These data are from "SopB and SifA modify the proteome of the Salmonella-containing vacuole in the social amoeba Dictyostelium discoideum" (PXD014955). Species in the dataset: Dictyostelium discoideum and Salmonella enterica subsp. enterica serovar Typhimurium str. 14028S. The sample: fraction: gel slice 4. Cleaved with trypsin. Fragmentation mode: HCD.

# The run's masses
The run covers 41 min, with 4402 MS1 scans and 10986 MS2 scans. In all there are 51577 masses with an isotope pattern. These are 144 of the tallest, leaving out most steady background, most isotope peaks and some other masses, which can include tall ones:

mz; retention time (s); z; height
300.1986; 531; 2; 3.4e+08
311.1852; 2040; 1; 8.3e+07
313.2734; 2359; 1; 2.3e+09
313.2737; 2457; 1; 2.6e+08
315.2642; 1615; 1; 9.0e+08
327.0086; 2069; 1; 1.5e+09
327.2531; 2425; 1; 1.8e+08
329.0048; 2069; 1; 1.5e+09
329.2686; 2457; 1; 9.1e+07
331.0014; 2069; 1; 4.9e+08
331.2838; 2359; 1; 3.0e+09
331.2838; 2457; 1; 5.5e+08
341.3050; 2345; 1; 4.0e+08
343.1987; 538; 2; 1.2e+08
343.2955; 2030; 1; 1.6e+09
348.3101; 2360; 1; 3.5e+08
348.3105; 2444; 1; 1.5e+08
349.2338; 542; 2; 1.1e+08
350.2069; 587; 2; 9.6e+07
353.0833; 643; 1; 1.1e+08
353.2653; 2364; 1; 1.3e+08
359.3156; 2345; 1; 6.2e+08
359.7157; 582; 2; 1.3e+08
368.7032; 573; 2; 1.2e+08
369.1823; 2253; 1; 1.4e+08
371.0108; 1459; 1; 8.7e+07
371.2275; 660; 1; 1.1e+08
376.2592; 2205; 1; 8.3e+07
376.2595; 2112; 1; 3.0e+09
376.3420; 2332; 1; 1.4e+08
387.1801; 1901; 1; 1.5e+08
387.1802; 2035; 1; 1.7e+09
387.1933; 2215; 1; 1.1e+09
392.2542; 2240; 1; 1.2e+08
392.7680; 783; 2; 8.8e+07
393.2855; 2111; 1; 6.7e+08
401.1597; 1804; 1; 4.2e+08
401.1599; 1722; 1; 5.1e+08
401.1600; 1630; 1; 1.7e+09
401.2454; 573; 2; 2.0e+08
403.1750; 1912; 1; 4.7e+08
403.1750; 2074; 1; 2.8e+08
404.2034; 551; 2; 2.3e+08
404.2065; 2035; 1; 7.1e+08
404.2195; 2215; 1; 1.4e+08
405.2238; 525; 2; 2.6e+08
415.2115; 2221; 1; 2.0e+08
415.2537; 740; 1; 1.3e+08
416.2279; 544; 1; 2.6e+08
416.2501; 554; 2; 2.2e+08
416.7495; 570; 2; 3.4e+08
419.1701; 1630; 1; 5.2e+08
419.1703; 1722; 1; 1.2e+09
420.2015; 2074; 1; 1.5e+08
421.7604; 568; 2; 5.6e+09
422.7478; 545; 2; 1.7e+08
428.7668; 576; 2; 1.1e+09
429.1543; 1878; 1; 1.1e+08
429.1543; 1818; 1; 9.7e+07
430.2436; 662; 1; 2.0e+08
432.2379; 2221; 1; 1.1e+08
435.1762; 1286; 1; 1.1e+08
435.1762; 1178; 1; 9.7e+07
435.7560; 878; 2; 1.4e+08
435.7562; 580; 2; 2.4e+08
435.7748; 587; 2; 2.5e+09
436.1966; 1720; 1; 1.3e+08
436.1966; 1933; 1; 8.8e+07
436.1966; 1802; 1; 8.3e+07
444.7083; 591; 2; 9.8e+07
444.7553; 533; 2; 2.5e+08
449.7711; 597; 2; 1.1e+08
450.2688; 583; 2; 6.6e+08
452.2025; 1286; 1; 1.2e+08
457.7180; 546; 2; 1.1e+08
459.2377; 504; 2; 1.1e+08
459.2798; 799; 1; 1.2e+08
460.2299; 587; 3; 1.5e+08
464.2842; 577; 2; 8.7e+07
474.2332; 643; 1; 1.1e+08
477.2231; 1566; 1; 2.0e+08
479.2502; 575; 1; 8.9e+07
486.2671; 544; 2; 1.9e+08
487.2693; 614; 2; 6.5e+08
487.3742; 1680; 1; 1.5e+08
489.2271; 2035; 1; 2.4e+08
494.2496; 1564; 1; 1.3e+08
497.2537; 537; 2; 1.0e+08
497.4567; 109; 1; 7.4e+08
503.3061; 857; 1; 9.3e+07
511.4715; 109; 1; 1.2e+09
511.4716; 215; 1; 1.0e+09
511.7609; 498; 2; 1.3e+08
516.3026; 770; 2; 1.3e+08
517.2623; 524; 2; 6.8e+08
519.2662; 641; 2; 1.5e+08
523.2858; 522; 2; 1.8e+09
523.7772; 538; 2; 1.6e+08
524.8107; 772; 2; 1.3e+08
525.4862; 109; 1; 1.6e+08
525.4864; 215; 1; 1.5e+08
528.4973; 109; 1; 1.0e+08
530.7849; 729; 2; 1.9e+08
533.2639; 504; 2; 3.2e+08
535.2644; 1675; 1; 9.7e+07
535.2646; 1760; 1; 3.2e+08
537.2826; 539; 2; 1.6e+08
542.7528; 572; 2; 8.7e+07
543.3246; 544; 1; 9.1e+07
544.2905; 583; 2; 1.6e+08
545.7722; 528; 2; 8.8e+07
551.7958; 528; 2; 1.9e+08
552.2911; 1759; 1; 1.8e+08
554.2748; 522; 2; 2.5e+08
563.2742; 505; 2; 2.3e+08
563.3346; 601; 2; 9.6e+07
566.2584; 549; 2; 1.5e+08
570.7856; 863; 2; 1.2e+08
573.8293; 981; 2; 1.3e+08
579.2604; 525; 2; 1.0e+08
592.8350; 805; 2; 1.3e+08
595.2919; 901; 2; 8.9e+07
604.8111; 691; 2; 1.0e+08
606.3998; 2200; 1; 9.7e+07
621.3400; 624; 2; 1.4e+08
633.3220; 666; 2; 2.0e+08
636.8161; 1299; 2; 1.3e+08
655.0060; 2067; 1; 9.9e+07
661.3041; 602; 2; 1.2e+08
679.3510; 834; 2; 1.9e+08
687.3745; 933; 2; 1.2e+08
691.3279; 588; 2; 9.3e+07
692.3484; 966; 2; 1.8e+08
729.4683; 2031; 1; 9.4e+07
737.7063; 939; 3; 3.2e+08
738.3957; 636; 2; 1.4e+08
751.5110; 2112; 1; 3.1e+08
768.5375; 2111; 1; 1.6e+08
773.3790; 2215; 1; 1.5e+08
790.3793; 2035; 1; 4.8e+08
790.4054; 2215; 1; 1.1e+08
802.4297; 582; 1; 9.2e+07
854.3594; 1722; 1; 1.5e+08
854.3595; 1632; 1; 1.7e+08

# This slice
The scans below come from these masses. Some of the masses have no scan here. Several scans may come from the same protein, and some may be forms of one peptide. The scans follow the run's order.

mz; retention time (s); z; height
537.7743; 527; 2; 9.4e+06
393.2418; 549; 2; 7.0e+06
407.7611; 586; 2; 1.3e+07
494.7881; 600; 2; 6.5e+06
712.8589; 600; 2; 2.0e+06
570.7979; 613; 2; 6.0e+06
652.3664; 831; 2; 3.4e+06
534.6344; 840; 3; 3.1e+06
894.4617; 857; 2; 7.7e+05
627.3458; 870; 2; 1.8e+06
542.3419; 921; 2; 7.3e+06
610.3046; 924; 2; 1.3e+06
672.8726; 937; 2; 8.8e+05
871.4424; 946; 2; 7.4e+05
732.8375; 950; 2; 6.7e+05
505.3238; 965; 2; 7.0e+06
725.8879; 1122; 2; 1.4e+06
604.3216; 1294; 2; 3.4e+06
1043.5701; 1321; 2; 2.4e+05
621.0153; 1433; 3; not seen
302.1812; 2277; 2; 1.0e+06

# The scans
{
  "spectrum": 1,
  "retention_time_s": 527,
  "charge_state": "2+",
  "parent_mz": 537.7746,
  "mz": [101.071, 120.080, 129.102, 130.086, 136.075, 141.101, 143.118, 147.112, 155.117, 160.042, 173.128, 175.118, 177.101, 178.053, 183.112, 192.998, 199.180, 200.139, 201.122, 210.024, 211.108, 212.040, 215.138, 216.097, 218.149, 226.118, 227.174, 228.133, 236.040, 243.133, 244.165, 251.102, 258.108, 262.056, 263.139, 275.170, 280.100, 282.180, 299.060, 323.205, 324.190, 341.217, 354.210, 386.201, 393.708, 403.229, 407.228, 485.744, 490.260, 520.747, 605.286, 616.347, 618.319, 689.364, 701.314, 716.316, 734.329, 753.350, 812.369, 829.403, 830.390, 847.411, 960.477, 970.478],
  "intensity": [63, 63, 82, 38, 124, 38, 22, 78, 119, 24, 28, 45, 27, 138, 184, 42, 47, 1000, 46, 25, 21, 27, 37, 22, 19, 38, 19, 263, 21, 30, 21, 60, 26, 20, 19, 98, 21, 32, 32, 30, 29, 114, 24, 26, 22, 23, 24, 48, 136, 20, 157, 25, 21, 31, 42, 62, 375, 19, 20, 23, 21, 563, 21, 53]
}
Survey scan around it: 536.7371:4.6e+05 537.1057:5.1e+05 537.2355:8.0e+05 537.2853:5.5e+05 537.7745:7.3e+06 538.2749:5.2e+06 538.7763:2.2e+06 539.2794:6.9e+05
Leading candidate: NLLEDSQGAK
Est. probability: 99%
From: Probable arginine--tRNA ligase, cytoplasmic (argS1, Q558Z0)
Identified fragments:
* 101.071 = imm(Q)
* 129.102 = y1-H2O
* 130.086 = y1-NH3
* 147.112 = y1
* 199.180 = internal LL-CO
* 200.139 = a2
* 201.122 = y2-NH3
* 211.108 = b2-NH3
* 215.138 = internal LE-CO
* 216.097 = internal SQ
* 218.149 = y2
* 227.174 = internal LL
* 228.133 = b2
* 243.133 = internal LE
* 275.170 = y3
* 323.205 = b3-H2O
* 324.190 = b3-NH3
* 341.217 = b3
* 386.201 = y4-NH3
* 403.229 = y4
* 490.260 = y5
* 605.286 = y6
* 716.316 = y7-H2O
* 734.329 = y7
* 829.403 = y8-H2O
* 830.390 = y8-NH3
* 847.411 = y8

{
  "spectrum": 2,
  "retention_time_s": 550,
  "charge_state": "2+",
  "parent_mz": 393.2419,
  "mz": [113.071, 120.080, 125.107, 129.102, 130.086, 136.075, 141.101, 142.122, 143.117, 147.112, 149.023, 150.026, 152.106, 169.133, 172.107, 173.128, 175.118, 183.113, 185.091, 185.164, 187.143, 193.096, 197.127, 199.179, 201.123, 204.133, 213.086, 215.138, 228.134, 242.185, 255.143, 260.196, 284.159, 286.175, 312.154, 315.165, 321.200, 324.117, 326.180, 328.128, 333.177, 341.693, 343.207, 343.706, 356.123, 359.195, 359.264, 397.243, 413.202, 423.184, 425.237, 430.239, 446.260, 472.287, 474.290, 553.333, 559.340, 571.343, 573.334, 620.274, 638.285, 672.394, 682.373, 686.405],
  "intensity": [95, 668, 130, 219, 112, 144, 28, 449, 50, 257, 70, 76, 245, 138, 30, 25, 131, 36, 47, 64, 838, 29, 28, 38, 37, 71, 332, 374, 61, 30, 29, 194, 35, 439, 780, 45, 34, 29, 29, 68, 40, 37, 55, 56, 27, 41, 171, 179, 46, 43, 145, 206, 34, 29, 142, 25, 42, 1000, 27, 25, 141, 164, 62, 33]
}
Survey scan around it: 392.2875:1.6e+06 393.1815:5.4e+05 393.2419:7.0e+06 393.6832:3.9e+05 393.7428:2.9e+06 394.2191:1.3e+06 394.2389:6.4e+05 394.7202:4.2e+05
Leading candidate: LTPDVIK
Est. probability: 98%
From: GMP synthase [glutamine-hydrolyzing] (guaA, P32073)
Identified fragments:
* 129.102 = y1-H2O
* 130.086 = y1-NH3
* 147.112 = y1
* 185.091 = internal PD-CO
* 187.143 = a2
* 197.127 = b2-H2O
* 213.086 = internal PD
* 215.138 = b2
* 242.185 = y2-H2O
* 260.196 = y2
* 286.175 = y5(2+)
* 312.154 = internal PDV
* 359.264 = y3
* 413.202 = internal TPDV
* 425.237 = internal PDVI
* 474.290 = y4
* 553.333 = y5-H2O
* 571.343 = y5
* 672.394 = y6

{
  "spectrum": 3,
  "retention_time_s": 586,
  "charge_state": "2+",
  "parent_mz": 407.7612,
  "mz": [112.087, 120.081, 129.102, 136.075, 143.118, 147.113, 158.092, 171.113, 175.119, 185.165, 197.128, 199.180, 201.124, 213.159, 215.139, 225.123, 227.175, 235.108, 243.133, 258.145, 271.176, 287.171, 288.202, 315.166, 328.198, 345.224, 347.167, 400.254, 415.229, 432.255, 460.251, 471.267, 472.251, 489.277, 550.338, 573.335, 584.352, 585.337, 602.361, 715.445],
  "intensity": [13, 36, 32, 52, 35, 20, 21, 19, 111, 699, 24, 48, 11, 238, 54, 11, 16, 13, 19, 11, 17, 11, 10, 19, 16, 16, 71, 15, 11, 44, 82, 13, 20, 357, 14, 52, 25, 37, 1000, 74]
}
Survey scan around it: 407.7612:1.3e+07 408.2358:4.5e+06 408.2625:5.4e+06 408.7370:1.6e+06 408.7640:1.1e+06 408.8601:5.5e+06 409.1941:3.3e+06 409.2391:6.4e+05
Leading candidate: VILGSGLR
Est. probability: 99%
From: Probable arginine--tRNA ligase, cytoplasmic (argS1, Q558Z0)
Identified fragments:
* 112.087 = imm(R-NH3)
* 143.118 = internal LG-CO
* 158.092 = y1-NH3
* 171.113 = internal LG
* 175.119 = y1
* 185.165 = a2
* 199.180 = internal IL-CO
* 213.159 = b2
* 227.175 = internal IL
* 258.145 = internal LGS
* 271.176 = y2-NH3
* 288.202 = y2
* 315.166 = internal LGSG
* 328.198 = y3-NH3
* 345.224 = y3
* 415.229 = y4-NH3
* 432.255 = y4
* 471.267 = y5-H2O
* 472.251 = y5-NH3
* 489.277 = y5
* 584.352 = y6-H2O
* 585.337 = y6-NH3
* 602.361 = y6
* 715.445 = y7

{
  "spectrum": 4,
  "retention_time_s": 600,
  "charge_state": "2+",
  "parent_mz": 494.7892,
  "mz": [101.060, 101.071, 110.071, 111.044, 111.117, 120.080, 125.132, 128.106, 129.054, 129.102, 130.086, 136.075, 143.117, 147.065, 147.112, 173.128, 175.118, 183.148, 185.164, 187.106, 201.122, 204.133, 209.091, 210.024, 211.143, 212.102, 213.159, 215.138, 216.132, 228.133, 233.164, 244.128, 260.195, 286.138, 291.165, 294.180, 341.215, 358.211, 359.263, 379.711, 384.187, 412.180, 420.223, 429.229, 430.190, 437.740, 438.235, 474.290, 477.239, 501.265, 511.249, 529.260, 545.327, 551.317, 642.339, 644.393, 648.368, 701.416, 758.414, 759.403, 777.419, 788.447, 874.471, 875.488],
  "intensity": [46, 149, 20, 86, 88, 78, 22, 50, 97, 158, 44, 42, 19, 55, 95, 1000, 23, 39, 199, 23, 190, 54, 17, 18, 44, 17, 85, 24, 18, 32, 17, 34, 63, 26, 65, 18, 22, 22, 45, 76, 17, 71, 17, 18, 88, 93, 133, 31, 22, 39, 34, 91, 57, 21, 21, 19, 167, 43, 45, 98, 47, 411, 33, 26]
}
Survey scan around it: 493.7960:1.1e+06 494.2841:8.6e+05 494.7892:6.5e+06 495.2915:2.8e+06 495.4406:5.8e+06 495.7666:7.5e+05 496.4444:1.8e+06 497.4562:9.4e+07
Leading candidate: TVSGVADVIK
Est. probability: 99%
From: GMP synthase [glutamine-hydrolyzing] (guaA, P32073)
Identified fragments:
* 129.102 = y1-H2O
* 130.086 = y1-NH3
* 147.112 = y1
* 173.128 = a2
* 185.164 = internal VI-CO
* 187.106 = internal VS
* 201.122 = b2
* 213.159 = internal VI
* 228.133 = internal GVA
* 244.128 = internal VSG
* 260.195 = y2
* 286.138 = internal VAD
* 359.263 = y3
* 474.290 = y4
* 545.327 = y5
* 644.393 = y6
* 701.416 = y7
* 788.447 = y8

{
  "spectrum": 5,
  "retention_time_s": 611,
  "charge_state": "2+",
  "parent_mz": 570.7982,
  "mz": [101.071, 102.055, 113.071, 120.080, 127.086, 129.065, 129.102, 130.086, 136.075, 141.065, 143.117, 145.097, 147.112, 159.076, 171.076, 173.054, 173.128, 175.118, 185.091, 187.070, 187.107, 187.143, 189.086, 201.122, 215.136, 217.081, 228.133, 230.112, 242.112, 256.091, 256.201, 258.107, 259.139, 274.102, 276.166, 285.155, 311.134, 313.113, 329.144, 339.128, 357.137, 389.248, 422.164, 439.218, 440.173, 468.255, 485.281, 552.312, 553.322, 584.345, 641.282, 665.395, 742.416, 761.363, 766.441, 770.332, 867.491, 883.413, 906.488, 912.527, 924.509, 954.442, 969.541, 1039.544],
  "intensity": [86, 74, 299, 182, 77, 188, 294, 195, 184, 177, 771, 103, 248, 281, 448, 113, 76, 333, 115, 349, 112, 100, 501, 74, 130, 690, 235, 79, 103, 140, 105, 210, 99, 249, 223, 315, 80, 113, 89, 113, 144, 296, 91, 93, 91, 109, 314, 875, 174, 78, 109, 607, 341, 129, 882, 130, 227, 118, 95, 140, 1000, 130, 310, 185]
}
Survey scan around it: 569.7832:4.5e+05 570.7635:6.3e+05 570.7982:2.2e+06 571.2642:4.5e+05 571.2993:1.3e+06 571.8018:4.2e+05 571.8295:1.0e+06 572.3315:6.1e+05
Leading candidate: TDGTTLYITR
Est. probability: 99%
From: Probable arginine--tRNA ligase, cytoplasmic (argS1, Q558Z0)
Identified fragments:
* 136.075 = imm(Y)
* 141.065 = internal GT-H2O
* 159.076 = internal GT
* 173.054 = internal DG
* 175.118 = y1
* 187.143 = internal TL-CO
* 189.086 = a2
* 215.136 = internal TL
* 217.081 = b2
* 256.091 = b3-H2O
* 259.139 = y2-NH3
* 274.102 = b3
* 276.166 = y2
* 357.137 = b4-H2O
* 389.248 = y3
* 552.312 = y4
* 665.395 = y5
* 766.441 = y6
* 867.491 = y7
* 924.509 = y8
* 1039.544 = y9

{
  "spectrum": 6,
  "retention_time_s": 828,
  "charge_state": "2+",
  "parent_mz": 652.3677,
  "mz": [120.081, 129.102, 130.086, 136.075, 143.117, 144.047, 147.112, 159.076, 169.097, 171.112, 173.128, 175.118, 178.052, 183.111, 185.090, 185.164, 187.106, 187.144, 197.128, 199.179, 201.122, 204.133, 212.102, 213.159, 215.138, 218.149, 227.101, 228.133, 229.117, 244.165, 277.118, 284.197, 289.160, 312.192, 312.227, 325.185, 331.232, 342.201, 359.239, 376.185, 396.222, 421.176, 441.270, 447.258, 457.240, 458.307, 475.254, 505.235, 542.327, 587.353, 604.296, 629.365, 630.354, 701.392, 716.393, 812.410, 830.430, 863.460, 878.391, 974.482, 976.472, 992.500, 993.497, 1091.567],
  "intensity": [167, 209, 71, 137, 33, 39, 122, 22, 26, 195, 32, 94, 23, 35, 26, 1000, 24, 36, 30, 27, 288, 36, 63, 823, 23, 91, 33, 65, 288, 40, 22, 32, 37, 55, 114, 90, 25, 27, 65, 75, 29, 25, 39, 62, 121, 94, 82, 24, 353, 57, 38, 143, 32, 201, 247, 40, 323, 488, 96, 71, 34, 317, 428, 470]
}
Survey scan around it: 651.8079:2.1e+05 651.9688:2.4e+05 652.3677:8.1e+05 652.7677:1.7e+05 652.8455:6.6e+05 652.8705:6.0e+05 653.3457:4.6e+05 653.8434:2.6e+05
Leading candidate: VIVEFSSPNIAK
Est. probability: 99%
From: Probable arginine--tRNA ligase, cytoplasmic (argS1, Q558Z0)
Identified fragments:
* 120.081 = imm(F)
* 129.102 = y1-H2O
* 130.086 = y1-NH3
* 147.112 = y1
* 185.090 = internal SP
* 185.164 = a2
* 201.122 = y2-NH3
* 212.102 = internal PN
* 213.159 = b2
* 218.149 = y2
* 228.133 = internal NI
* 229.117 = internal VE
* 277.118 = internal EF
* 312.227 = b3
* 325.185 = internal PNI
* 331.232 = y3
* 342.201 = internal IVE
* 376.185 = internal VEF
* 396.222 = internal PNIA
* 441.270 = b4
* 542.327 = y5
* 629.365 = y6
* 716.393 = y7
* 863.460 = y8
* 974.482 = y9-H2O
* 992.500 = y9
* 1091.567 = y10

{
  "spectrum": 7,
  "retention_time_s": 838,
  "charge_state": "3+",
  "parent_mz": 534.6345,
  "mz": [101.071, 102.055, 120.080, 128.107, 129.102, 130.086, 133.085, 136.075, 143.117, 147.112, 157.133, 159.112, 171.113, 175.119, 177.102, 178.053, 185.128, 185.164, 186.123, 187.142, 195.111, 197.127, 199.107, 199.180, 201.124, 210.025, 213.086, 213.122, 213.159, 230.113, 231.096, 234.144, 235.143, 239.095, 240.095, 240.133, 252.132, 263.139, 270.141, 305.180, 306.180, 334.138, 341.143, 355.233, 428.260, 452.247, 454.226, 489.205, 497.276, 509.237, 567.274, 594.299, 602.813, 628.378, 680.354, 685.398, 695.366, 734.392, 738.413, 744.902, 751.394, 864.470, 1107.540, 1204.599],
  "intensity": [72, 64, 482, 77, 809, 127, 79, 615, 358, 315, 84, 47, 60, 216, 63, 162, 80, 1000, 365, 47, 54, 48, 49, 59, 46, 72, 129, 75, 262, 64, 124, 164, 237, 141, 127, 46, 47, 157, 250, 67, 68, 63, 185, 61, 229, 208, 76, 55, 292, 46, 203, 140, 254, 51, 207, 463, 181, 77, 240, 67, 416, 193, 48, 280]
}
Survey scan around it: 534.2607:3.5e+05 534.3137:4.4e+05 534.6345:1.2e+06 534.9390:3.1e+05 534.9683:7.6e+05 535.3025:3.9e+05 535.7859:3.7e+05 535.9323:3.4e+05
Leading candidate: LVGKPDQLAIDFASK
Est. probability: 99%
From: Probable arginine--tRNA ligase, cytoplasmic (argS1, Q558Z0)
Identified fragments:
* 101.071 = imm(Q)
* 120.080 = imm(F)
* 129.102 = y1-H2O
* 130.086 = y1-NH3
* 147.112 = y1
* 157.133 = internal LA-CO
* 185.128 = internal LA
* 185.164 = a2
* 186.123 = internal GK
* 213.086 = internal PD
* 213.159 = b2
* 234.144 = y2
* 305.180 = y3
* 334.138 = internal DFA
* 341.143 = internal PDQ
* 452.247 = y4
* 454.226 = internal PDQL
* 567.274 = y5
* 594.299 = y11-NH3(2+)
* 602.813 = y11(2+)
* 680.354 = y6
* 695.366 = y13(2+)
* 738.413 = b7
* 744.902 = y14(2+)
* 751.394 = y7
* 864.470 = y8
* 1204.599 = y11

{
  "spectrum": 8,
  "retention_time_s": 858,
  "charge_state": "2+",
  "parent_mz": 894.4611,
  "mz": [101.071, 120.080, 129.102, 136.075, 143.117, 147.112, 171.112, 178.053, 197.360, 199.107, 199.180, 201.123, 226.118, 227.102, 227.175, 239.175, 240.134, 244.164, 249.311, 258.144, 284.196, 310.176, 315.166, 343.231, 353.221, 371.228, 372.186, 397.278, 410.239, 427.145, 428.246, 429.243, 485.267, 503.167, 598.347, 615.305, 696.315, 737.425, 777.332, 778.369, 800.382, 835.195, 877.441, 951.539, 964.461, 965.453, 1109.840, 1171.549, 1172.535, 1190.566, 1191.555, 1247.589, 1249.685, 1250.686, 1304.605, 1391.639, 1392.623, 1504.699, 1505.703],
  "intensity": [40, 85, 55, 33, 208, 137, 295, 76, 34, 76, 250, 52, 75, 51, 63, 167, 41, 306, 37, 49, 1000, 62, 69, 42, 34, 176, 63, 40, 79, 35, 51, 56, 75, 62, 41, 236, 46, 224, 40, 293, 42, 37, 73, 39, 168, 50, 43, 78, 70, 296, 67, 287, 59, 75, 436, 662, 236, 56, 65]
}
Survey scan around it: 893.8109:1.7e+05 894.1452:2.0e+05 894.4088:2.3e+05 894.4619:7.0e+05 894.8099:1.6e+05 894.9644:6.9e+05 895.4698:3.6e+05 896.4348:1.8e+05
Leading candidate: GIIISGGPESVYGENAPK
Est. probability: 99%
From: GMP synthase [glutamine-hydrolyzing] (guaA, P32073)
Identified fragments:
* 129.102 = y1-H2O
* 136.075 = imm(Y)
* 143.117 = a2
* 147.112 = y1
* 171.112 = b2
* 199.107 = internal PE-CO
* 199.180 = internal II-CO
* 201.123 = internal IS
* 227.102 = internal PE
* 227.175 = internal II
* 240.134 = internal ISG-H2O
* 244.164 = y2
* 258.144 = internal ISG
* 284.196 = b3
* 315.166 = internal ISGG
* 371.228 = internal IISG
* 397.278 = b4
* 429.243 = y4
* 598.347 = b7
* 615.305 = y6
* 696.315 = y14(2+)
* 778.369 = y7
* 877.441 = y8
* 964.461 = y9
* 1172.535 = y11-H2O
* 1190.566 = y11
* 1247.589 = y12
* 1304.605 = y13
* 1391.639 = y14
* 1504.699 = y15
* 1505.703 = y15+i

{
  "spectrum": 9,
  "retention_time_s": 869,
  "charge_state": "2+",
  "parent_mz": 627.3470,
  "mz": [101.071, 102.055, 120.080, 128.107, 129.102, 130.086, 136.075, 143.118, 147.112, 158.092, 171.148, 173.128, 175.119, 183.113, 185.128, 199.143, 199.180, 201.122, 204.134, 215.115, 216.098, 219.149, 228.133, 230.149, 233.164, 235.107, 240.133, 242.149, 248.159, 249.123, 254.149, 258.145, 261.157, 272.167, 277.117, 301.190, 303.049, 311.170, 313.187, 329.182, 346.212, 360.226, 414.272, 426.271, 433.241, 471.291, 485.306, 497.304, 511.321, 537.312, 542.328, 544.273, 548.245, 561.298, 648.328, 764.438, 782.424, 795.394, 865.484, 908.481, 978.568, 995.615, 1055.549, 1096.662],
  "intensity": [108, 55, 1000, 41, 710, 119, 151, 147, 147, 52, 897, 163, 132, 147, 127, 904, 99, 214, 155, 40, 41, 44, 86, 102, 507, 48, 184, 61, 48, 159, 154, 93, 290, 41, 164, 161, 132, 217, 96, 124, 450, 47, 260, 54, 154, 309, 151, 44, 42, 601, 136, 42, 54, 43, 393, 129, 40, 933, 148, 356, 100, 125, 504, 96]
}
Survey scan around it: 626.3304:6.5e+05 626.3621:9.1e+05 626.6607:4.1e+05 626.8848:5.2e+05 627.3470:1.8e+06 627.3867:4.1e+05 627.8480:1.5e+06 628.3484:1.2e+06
Leading candidate: VVFIFSQNATK
Est. probability: 99%
From: GMP synthase [glutamine-hydrolyzing] (guaA, P32073)
Identified fragments:
* 101.071 = imm(Q)
* 120.080 = imm(F)
* 129.102 = y1-H2O
* 130.086 = y1-NH3
* 147.112 = y1
* 171.148 = a2
* 199.143 = b2
* 216.098 = internal SQ
* 230.149 = y2-H2O
* 233.164 = internal FI-CO
* 235.107 = internal FS
* 248.159 = y2
* 261.157 = internal FI
* 301.190 = y3-H2O
* 346.212 = b3
* 360.226 = internal VFI
* 433.241 = y4
* 544.273 = y5-NH3
* 561.298 = y5
* 648.328 = y6
* 795.394 = y7
* 908.481 = y8
* 1055.549 = y9
Looks chimeric with: FELTNIPPAPR, charge 2, m/z 627.85; its peaks: y1 175.119, b2 277.117, y5 537.312, y7 764.438, y8 865.484, y9 978.568

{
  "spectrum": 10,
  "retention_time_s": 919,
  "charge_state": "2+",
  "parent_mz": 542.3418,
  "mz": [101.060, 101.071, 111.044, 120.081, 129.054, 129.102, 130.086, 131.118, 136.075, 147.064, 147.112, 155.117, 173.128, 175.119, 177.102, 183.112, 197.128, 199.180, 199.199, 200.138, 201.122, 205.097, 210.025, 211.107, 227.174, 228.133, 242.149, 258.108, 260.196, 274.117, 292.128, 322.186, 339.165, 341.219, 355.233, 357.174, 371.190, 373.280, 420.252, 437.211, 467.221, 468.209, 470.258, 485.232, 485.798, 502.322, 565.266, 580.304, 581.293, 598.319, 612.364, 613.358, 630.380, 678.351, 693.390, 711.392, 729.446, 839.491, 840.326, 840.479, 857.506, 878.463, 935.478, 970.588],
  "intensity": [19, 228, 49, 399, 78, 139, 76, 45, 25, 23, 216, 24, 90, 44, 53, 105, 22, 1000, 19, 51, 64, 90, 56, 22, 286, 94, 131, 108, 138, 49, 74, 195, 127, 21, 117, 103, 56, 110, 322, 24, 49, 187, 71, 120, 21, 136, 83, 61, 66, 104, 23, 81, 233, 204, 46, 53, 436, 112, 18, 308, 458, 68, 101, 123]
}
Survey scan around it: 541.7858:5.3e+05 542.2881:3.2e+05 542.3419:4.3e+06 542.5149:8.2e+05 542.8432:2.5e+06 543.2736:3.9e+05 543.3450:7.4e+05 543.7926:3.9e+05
Leading candidate: LLQVQEILK
Est. probability: 99%
From: Probable arginine--tRNA ligase, cytoplasmic (argS1, Q558Z0)
Identified fragments:
* 101.071 = imm(Q)
* 129.102 = y1-H2O
* 130.086 = y1-NH3
* 147.112 = y1
* 199.180 = a2
* 200.138 = internal QV-CO
* 227.174 = b2
* 228.133 = internal QV
* 242.149 = internal LQ
* 258.108 = internal QE
* 260.196 = y2
* 339.165 = internal VQE-H2O
* 341.219 = internal LQV
* 355.233 = b3
* 357.174 = internal VQE
* 371.190 = internal QEI
* 373.280 = y3
* 420.252 = y7-H2O(2+)
* 470.258 = internal VQEI
* 485.232 = internal QVQE
* 485.798 = y8(2+)
* 502.322 = y4
* 612.364 = y5-H2O
* 613.358 = y5-NH3
* 630.380 = y5
* 693.390 = b6-H2O
* 729.446 = y6
* 839.491 = y7-H2O
* 840.479 = y7-NH3
* 857.506 = y7
* 970.588 = y8

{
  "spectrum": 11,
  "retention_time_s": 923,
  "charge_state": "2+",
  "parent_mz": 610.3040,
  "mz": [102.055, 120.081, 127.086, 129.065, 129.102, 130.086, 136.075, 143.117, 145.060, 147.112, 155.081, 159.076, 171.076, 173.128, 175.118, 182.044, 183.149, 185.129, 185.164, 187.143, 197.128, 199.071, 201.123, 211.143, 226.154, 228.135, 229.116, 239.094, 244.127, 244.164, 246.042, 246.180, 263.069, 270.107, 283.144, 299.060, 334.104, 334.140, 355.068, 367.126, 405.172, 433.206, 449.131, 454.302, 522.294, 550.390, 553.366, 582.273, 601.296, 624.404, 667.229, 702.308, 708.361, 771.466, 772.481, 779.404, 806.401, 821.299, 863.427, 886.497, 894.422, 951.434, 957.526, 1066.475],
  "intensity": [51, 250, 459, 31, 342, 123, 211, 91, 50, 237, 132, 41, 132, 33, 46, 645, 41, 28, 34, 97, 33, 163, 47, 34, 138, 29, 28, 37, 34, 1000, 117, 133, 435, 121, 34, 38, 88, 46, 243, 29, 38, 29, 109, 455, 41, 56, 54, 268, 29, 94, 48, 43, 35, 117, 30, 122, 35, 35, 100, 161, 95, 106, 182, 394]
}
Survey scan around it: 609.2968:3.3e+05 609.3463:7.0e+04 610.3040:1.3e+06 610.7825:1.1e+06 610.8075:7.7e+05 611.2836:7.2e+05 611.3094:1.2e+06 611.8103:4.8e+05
Leading candidate: DM(ox)ADFAVPIPK
Est. probability: 99%
From: Probable arginine--tRNA ligase, cytoplasmic (argS1, Q558Z0)
Identified fragments:
* 120.081 = imm(F)
* 129.102 = y1-H2O
* 130.086 = y1-NH3
* 147.112 = y1
* 199.071 = b2-CH4SO
* 226.154 = y2-H2O
* 244.164 = y2
* 263.069 = b2
* 270.107 = b3-CH4SO
* 334.104 = b3
* 334.140 = internal ADF
* 405.172 = internal ADFA
* 433.206 = internal DFAV
* 449.131 = b4
* 454.302 = y4
* 553.366 = y5
* 601.296 = precursor-H2O(2+)
* 624.404 = y6
* 667.229 = b6
* 702.308 = b7-CH4SO
* 771.466 = y7
* 886.497 = y8
* 957.526 = y9

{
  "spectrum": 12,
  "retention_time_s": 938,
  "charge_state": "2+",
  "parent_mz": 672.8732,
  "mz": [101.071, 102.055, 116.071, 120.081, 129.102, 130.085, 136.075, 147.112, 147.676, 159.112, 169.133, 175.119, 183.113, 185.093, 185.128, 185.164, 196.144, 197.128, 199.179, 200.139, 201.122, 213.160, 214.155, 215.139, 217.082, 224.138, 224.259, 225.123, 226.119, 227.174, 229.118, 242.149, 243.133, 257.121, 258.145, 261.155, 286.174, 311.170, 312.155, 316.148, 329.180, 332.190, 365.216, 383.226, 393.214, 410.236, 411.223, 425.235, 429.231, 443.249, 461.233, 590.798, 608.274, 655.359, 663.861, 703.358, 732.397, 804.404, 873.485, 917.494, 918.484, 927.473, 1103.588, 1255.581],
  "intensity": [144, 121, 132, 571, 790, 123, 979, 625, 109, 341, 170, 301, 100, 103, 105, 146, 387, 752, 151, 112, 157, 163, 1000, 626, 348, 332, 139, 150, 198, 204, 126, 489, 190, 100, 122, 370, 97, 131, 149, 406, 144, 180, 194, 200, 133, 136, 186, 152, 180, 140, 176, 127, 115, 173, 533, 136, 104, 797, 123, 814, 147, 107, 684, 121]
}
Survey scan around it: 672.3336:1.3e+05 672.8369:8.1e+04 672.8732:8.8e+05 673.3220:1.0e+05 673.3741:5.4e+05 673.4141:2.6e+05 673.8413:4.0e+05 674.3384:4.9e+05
Leading candidate: QLSVLTEIEANK
Est. probability: 99%
From: Probable arginine--tRNA ligase, cytoplasmic (argS1, Q558Z0)
Identified fragments:
* 101.071 = a1
* 102.055 = imm(E)
* 129.102 = y1-H2O
* 130.085 = y1-NH3
* 147.112 = y1
* 183.113 = internal LS-H2O
* 185.164 = internal VL-CO
* 197.128 = internal LT-H2O
* 201.122 = internal LS
* 213.160 = internal VL
* 214.155 = a2
* 215.139 = internal LT
* 224.138 = b2-H2O
* 225.123 = b2-NH3
* 242.149 = b2
* 243.133 = internal EI
* 261.155 = y2
* 311.170 = b3-H2O
* 312.155 = b3-NH3
* 329.180 = b3
* 332.190 = y3
* 410.236 = b4-H2O
* 411.223 = b4-NH3
* 443.249 = internal VLTE
* 461.233 = y4
* 663.861 = precursor-H2O(2+)
* 703.358 = y6
* 804.404 = y7
* 917.494 = y8
* 1103.588 = y10

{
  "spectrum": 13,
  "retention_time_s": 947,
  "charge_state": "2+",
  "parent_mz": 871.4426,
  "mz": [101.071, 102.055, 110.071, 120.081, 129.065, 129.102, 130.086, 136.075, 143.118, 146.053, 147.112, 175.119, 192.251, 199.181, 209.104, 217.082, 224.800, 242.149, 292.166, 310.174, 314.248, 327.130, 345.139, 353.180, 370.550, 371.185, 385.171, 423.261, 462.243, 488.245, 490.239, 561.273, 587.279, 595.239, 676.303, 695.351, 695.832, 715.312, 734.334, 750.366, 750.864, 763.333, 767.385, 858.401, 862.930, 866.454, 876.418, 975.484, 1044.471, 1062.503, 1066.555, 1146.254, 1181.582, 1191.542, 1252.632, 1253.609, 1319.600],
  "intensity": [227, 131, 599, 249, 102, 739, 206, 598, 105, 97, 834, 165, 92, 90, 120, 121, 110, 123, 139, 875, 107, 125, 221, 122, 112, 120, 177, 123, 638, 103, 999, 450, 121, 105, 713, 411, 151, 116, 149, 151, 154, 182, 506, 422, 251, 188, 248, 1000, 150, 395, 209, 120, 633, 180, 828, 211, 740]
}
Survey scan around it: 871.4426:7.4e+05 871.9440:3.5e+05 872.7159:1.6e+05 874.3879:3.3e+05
Leading candidate: (pyro)-QLQHADSIVSEQLYK
Est. probability: 99%
From: GMP synthase [glutamine-hydrolyzing] (guaA, P32073)
Identified fragments:
* 101.071 = imm(Q)
* 102.055 = imm(E)
* 110.071 = imm(H)
* 129.102 = y1-H2O
* 130.086 = y1-NH3
* 136.075 = imm(Y)
* 147.112 = y1
* 209.104 = internal HA
* 217.082 = internal SE
* 242.149 = internal LQ
* 292.166 = y2-H2O
* 310.174 = y2
* 327.130 = internal SEQ-H2O
* 345.139 = internal SEQ
* 353.180 = b3
* 423.261 = y3
* 462.243 = a4
* 488.245 = b9(2+)
* 490.239 = b4
* 561.273 = b5
* 587.279 = b11-H2O(2+)
* 676.303 = b6
* 695.351 = y12(2+)
* 750.366 = y6-NH3
* 750.864 = y13-NH3(2+)
* 763.333 = b7
* 767.385 = y6
* 858.401 = b8-H2O
* 862.930 = precursor-NH3(2+)
* 866.454 = y7
* 876.418 = b8
* 975.484 = b9
* 1062.503 = b10
* 1066.555 = y9
* 1181.582 = y10
* 1191.542 = b11
* 1252.632 = y11
* 1319.600 = b12

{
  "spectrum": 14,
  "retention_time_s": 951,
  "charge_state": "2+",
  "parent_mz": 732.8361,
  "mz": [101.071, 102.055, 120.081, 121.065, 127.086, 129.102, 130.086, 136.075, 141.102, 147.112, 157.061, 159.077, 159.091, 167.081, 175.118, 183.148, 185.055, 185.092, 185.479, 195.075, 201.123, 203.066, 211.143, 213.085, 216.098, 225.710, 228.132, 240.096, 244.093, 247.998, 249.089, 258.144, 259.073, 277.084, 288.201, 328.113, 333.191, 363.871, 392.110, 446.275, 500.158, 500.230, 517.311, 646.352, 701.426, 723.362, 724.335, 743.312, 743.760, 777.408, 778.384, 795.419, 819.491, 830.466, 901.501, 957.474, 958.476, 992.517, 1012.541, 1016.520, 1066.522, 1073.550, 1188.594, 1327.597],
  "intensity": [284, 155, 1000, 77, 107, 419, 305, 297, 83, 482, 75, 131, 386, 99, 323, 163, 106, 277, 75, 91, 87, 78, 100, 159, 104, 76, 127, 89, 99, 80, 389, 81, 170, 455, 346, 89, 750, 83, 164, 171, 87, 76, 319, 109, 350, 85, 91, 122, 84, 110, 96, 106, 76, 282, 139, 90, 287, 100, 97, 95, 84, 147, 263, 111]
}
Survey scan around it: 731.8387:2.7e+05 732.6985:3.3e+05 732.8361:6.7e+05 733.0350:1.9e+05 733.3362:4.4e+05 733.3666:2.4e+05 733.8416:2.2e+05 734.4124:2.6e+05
Leading candidate: M(ox)EDGDAEALAIWK
Est. probability: 99%
From: Probable arginine--tRNA ligase, cytoplasmic (argS1, Q558Z0)
Identified fragments:
* 102.055 = imm(E)
* 129.102 = y1-H2O
* 130.086 = y1-NH3
* 147.112 = y1
* 159.091 = imm(W)
* 213.085 = b2-CH4SO
* 244.093 = internal GDA
* 249.089 = a2
* 259.073 = b2-H2O
* 277.084 = b2
* 328.113 = b3-CH4SO
* 333.191 = y2
* 392.110 = b3
* 446.275 = y3
* 500.158 = b5-CH4SO
* 517.311 = y4
* 701.426 = y6
* 830.466 = y7
* 901.501 = y8
* 1016.520 = y9
* 1073.550 = y10
* 1188.594 = y11

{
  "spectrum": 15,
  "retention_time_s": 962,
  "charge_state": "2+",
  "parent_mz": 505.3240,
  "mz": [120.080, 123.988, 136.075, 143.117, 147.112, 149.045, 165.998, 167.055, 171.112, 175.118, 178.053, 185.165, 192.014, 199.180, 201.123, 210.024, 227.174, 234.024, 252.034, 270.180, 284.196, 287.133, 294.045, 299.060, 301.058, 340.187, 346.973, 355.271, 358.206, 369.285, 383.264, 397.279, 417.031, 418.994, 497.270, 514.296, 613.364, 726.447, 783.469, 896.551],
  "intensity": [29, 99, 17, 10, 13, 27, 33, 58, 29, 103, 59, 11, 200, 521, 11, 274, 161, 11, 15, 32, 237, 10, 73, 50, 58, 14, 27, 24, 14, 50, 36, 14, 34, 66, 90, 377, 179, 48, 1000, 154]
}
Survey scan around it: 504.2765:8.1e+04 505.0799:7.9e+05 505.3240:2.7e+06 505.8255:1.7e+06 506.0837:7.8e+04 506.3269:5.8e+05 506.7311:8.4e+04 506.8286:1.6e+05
Leading candidate: ILGLVPLER
Est. probability: 99%
From: Probable arginine--tRNA ligase, cytoplasmic (argS1, Q558Z0)
Identified fragments:
* 143.117 = internal LG-CO
* 171.112 = internal LG
* 175.118 = y1
* 199.180 = a2
* 227.174 = b2
* 270.180 = internal GLV
* 284.196 = b3
* 287.133 = y2-NH3
* 340.187 = internal PLE
* 369.285 = a4
* 383.264 = internal LGLV
* 397.279 = b4
* 497.270 = y4-NH3
* 514.296 = y4
* 613.364 = y5
* 726.447 = y6
* 783.469 = y7
* 896.551 = y8

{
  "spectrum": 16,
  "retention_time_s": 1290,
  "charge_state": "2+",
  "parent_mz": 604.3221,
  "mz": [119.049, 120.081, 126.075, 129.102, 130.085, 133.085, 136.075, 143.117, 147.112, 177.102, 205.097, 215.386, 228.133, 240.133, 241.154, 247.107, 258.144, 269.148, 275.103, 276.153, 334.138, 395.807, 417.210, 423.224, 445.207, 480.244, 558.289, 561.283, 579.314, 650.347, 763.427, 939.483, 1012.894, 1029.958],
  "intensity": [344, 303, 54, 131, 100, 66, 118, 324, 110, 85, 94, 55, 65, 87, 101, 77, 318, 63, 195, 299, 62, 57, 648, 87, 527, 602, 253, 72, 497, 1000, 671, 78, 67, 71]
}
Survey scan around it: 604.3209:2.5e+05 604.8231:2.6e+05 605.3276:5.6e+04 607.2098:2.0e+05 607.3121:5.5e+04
Leading candidate: (pyro)-QYGLLAVGFEK
Est. probability: 99%
From: Probable arginine--tRNA ligase, cytoplasmic (argS1, Q558Z0)
Identified fragments:
* 120.081 = imm(F)
* 129.102 = y1-H2O
* 130.085 = y1-NH3
* 136.075 = imm(Y)
* 147.112 = y1
* 177.102 = internal GF-CO
* 205.097 = internal GF
* 228.133 = internal AVG
* 247.107 = a2
* 258.144 = y2-H2O
* 275.103 = b2
* 276.153 = y2
* 334.138 = internal GFE
* 417.210 = a4
* 423.224 = y3
* 445.207 = b4
* 480.244 = y4
* 558.289 = b5
* 579.314 = y5
* 650.347 = y6
* 763.427 = y7

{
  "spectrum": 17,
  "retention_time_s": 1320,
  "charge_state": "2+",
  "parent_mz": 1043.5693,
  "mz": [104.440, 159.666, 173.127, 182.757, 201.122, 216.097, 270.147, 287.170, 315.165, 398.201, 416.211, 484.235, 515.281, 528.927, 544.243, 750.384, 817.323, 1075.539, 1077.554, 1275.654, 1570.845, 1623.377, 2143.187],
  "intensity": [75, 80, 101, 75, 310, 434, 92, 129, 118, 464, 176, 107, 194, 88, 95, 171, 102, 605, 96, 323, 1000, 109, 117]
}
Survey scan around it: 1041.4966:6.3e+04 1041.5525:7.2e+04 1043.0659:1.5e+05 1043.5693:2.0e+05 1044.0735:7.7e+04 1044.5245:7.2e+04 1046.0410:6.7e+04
Leading candidate: SLSQVPVVSLPIDFGVTGNR as its M+1 isotope
Est. probability: 90%
From: GMP synthase [glutamine-hydrolyzing] (guaA, P32073)
Identified fragments:
* 173.127 = a2
* 201.122 = b2
* 216.097 = internal SQ
* 270.147 = b3-H2O
* 315.165 = internal SQV
* 398.201 = b4-H2O
* 416.211 = b4
* 515.281 = b5
* 750.384 = y7
* 1075.539 = y10
* 1275.654 = y12
* 1570.845 = y15

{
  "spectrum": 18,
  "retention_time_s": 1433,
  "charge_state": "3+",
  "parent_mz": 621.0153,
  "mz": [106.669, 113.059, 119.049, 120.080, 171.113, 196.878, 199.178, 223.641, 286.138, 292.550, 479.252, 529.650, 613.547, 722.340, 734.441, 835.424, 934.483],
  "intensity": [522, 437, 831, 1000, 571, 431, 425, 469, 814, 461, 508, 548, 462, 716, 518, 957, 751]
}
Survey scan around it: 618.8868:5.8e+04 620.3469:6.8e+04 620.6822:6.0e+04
Leading candidate: VADIVGLSAVVIQDFNAK as its M+2 isotope
Est. probability: 90%
From: Probable arginine--tRNA ligase, cytoplasmic (argS1, Q558Z0)
Identified fragments:
* 120.080 = imm(F)
* 171.113 = b2
* 286.138 = b3
* 479.252 = y4
* 722.340 = y6
* 835.424 = y7
* 934.483 = y8

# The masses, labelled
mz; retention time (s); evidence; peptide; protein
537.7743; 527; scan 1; NLLEDSQGAK; argS1
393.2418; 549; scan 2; LTPDVIK; guaA
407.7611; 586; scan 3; VILGSGLR; argS1
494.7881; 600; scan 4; TVSGVADVIK; guaA
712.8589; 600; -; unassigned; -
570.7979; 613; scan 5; TDGTTLYITR; argS1
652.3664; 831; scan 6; VIVEFSSPNIAK; argS1
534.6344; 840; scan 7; LVGKPDQLAIDFASK; argS1
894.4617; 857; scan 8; GIIISGGPESVYGENAPK; guaA
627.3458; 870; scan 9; VVFIFSQNATK; guaA
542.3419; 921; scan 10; LLQVQEILK; argS1
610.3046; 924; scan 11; DM(ox)ADFAVPIPK; argS1
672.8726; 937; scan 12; QLSVLTEIEANK; argS1
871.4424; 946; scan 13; (pyro)-QLQHADSIVSEQLYK; guaA
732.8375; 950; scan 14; M(ox)EDGDAEALAIWK; argS1
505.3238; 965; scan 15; ILGLVPLER; argS1
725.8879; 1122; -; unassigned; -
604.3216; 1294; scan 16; (pyro)-QYGLLAVGFEK; argS1
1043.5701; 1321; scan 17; SLSQVPVVSLPIDFGVTGNR as its M+1 isotope; guaA
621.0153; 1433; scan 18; VADIVGLSAVVIQDFNAK as its M+2 isotope; argS1
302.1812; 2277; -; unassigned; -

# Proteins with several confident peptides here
- Scans 1, 3, 5, 6, 7, 10, 11, 12, 14, 15, 16 and 18: 12 peptides of Probable arginine--tRNA ligase, cytoplasmic (argS1, Q558Z0). These scans cover residues 9-20, 32-42, 49-63, 87-95, 115-126, 165-175, 242-254, 299-308, 326-335, 434-451 and 572-588 of its 589 residues.
- Scans 2, 4, 8, 9, 13 and 17: 6 peptides of GMP synthase [glutamine-hydrolyzing] (guaA, P32073). These scans cover residues 93-110, 402-411, 582-592, 611-632 and 638-657 of its 718 residues.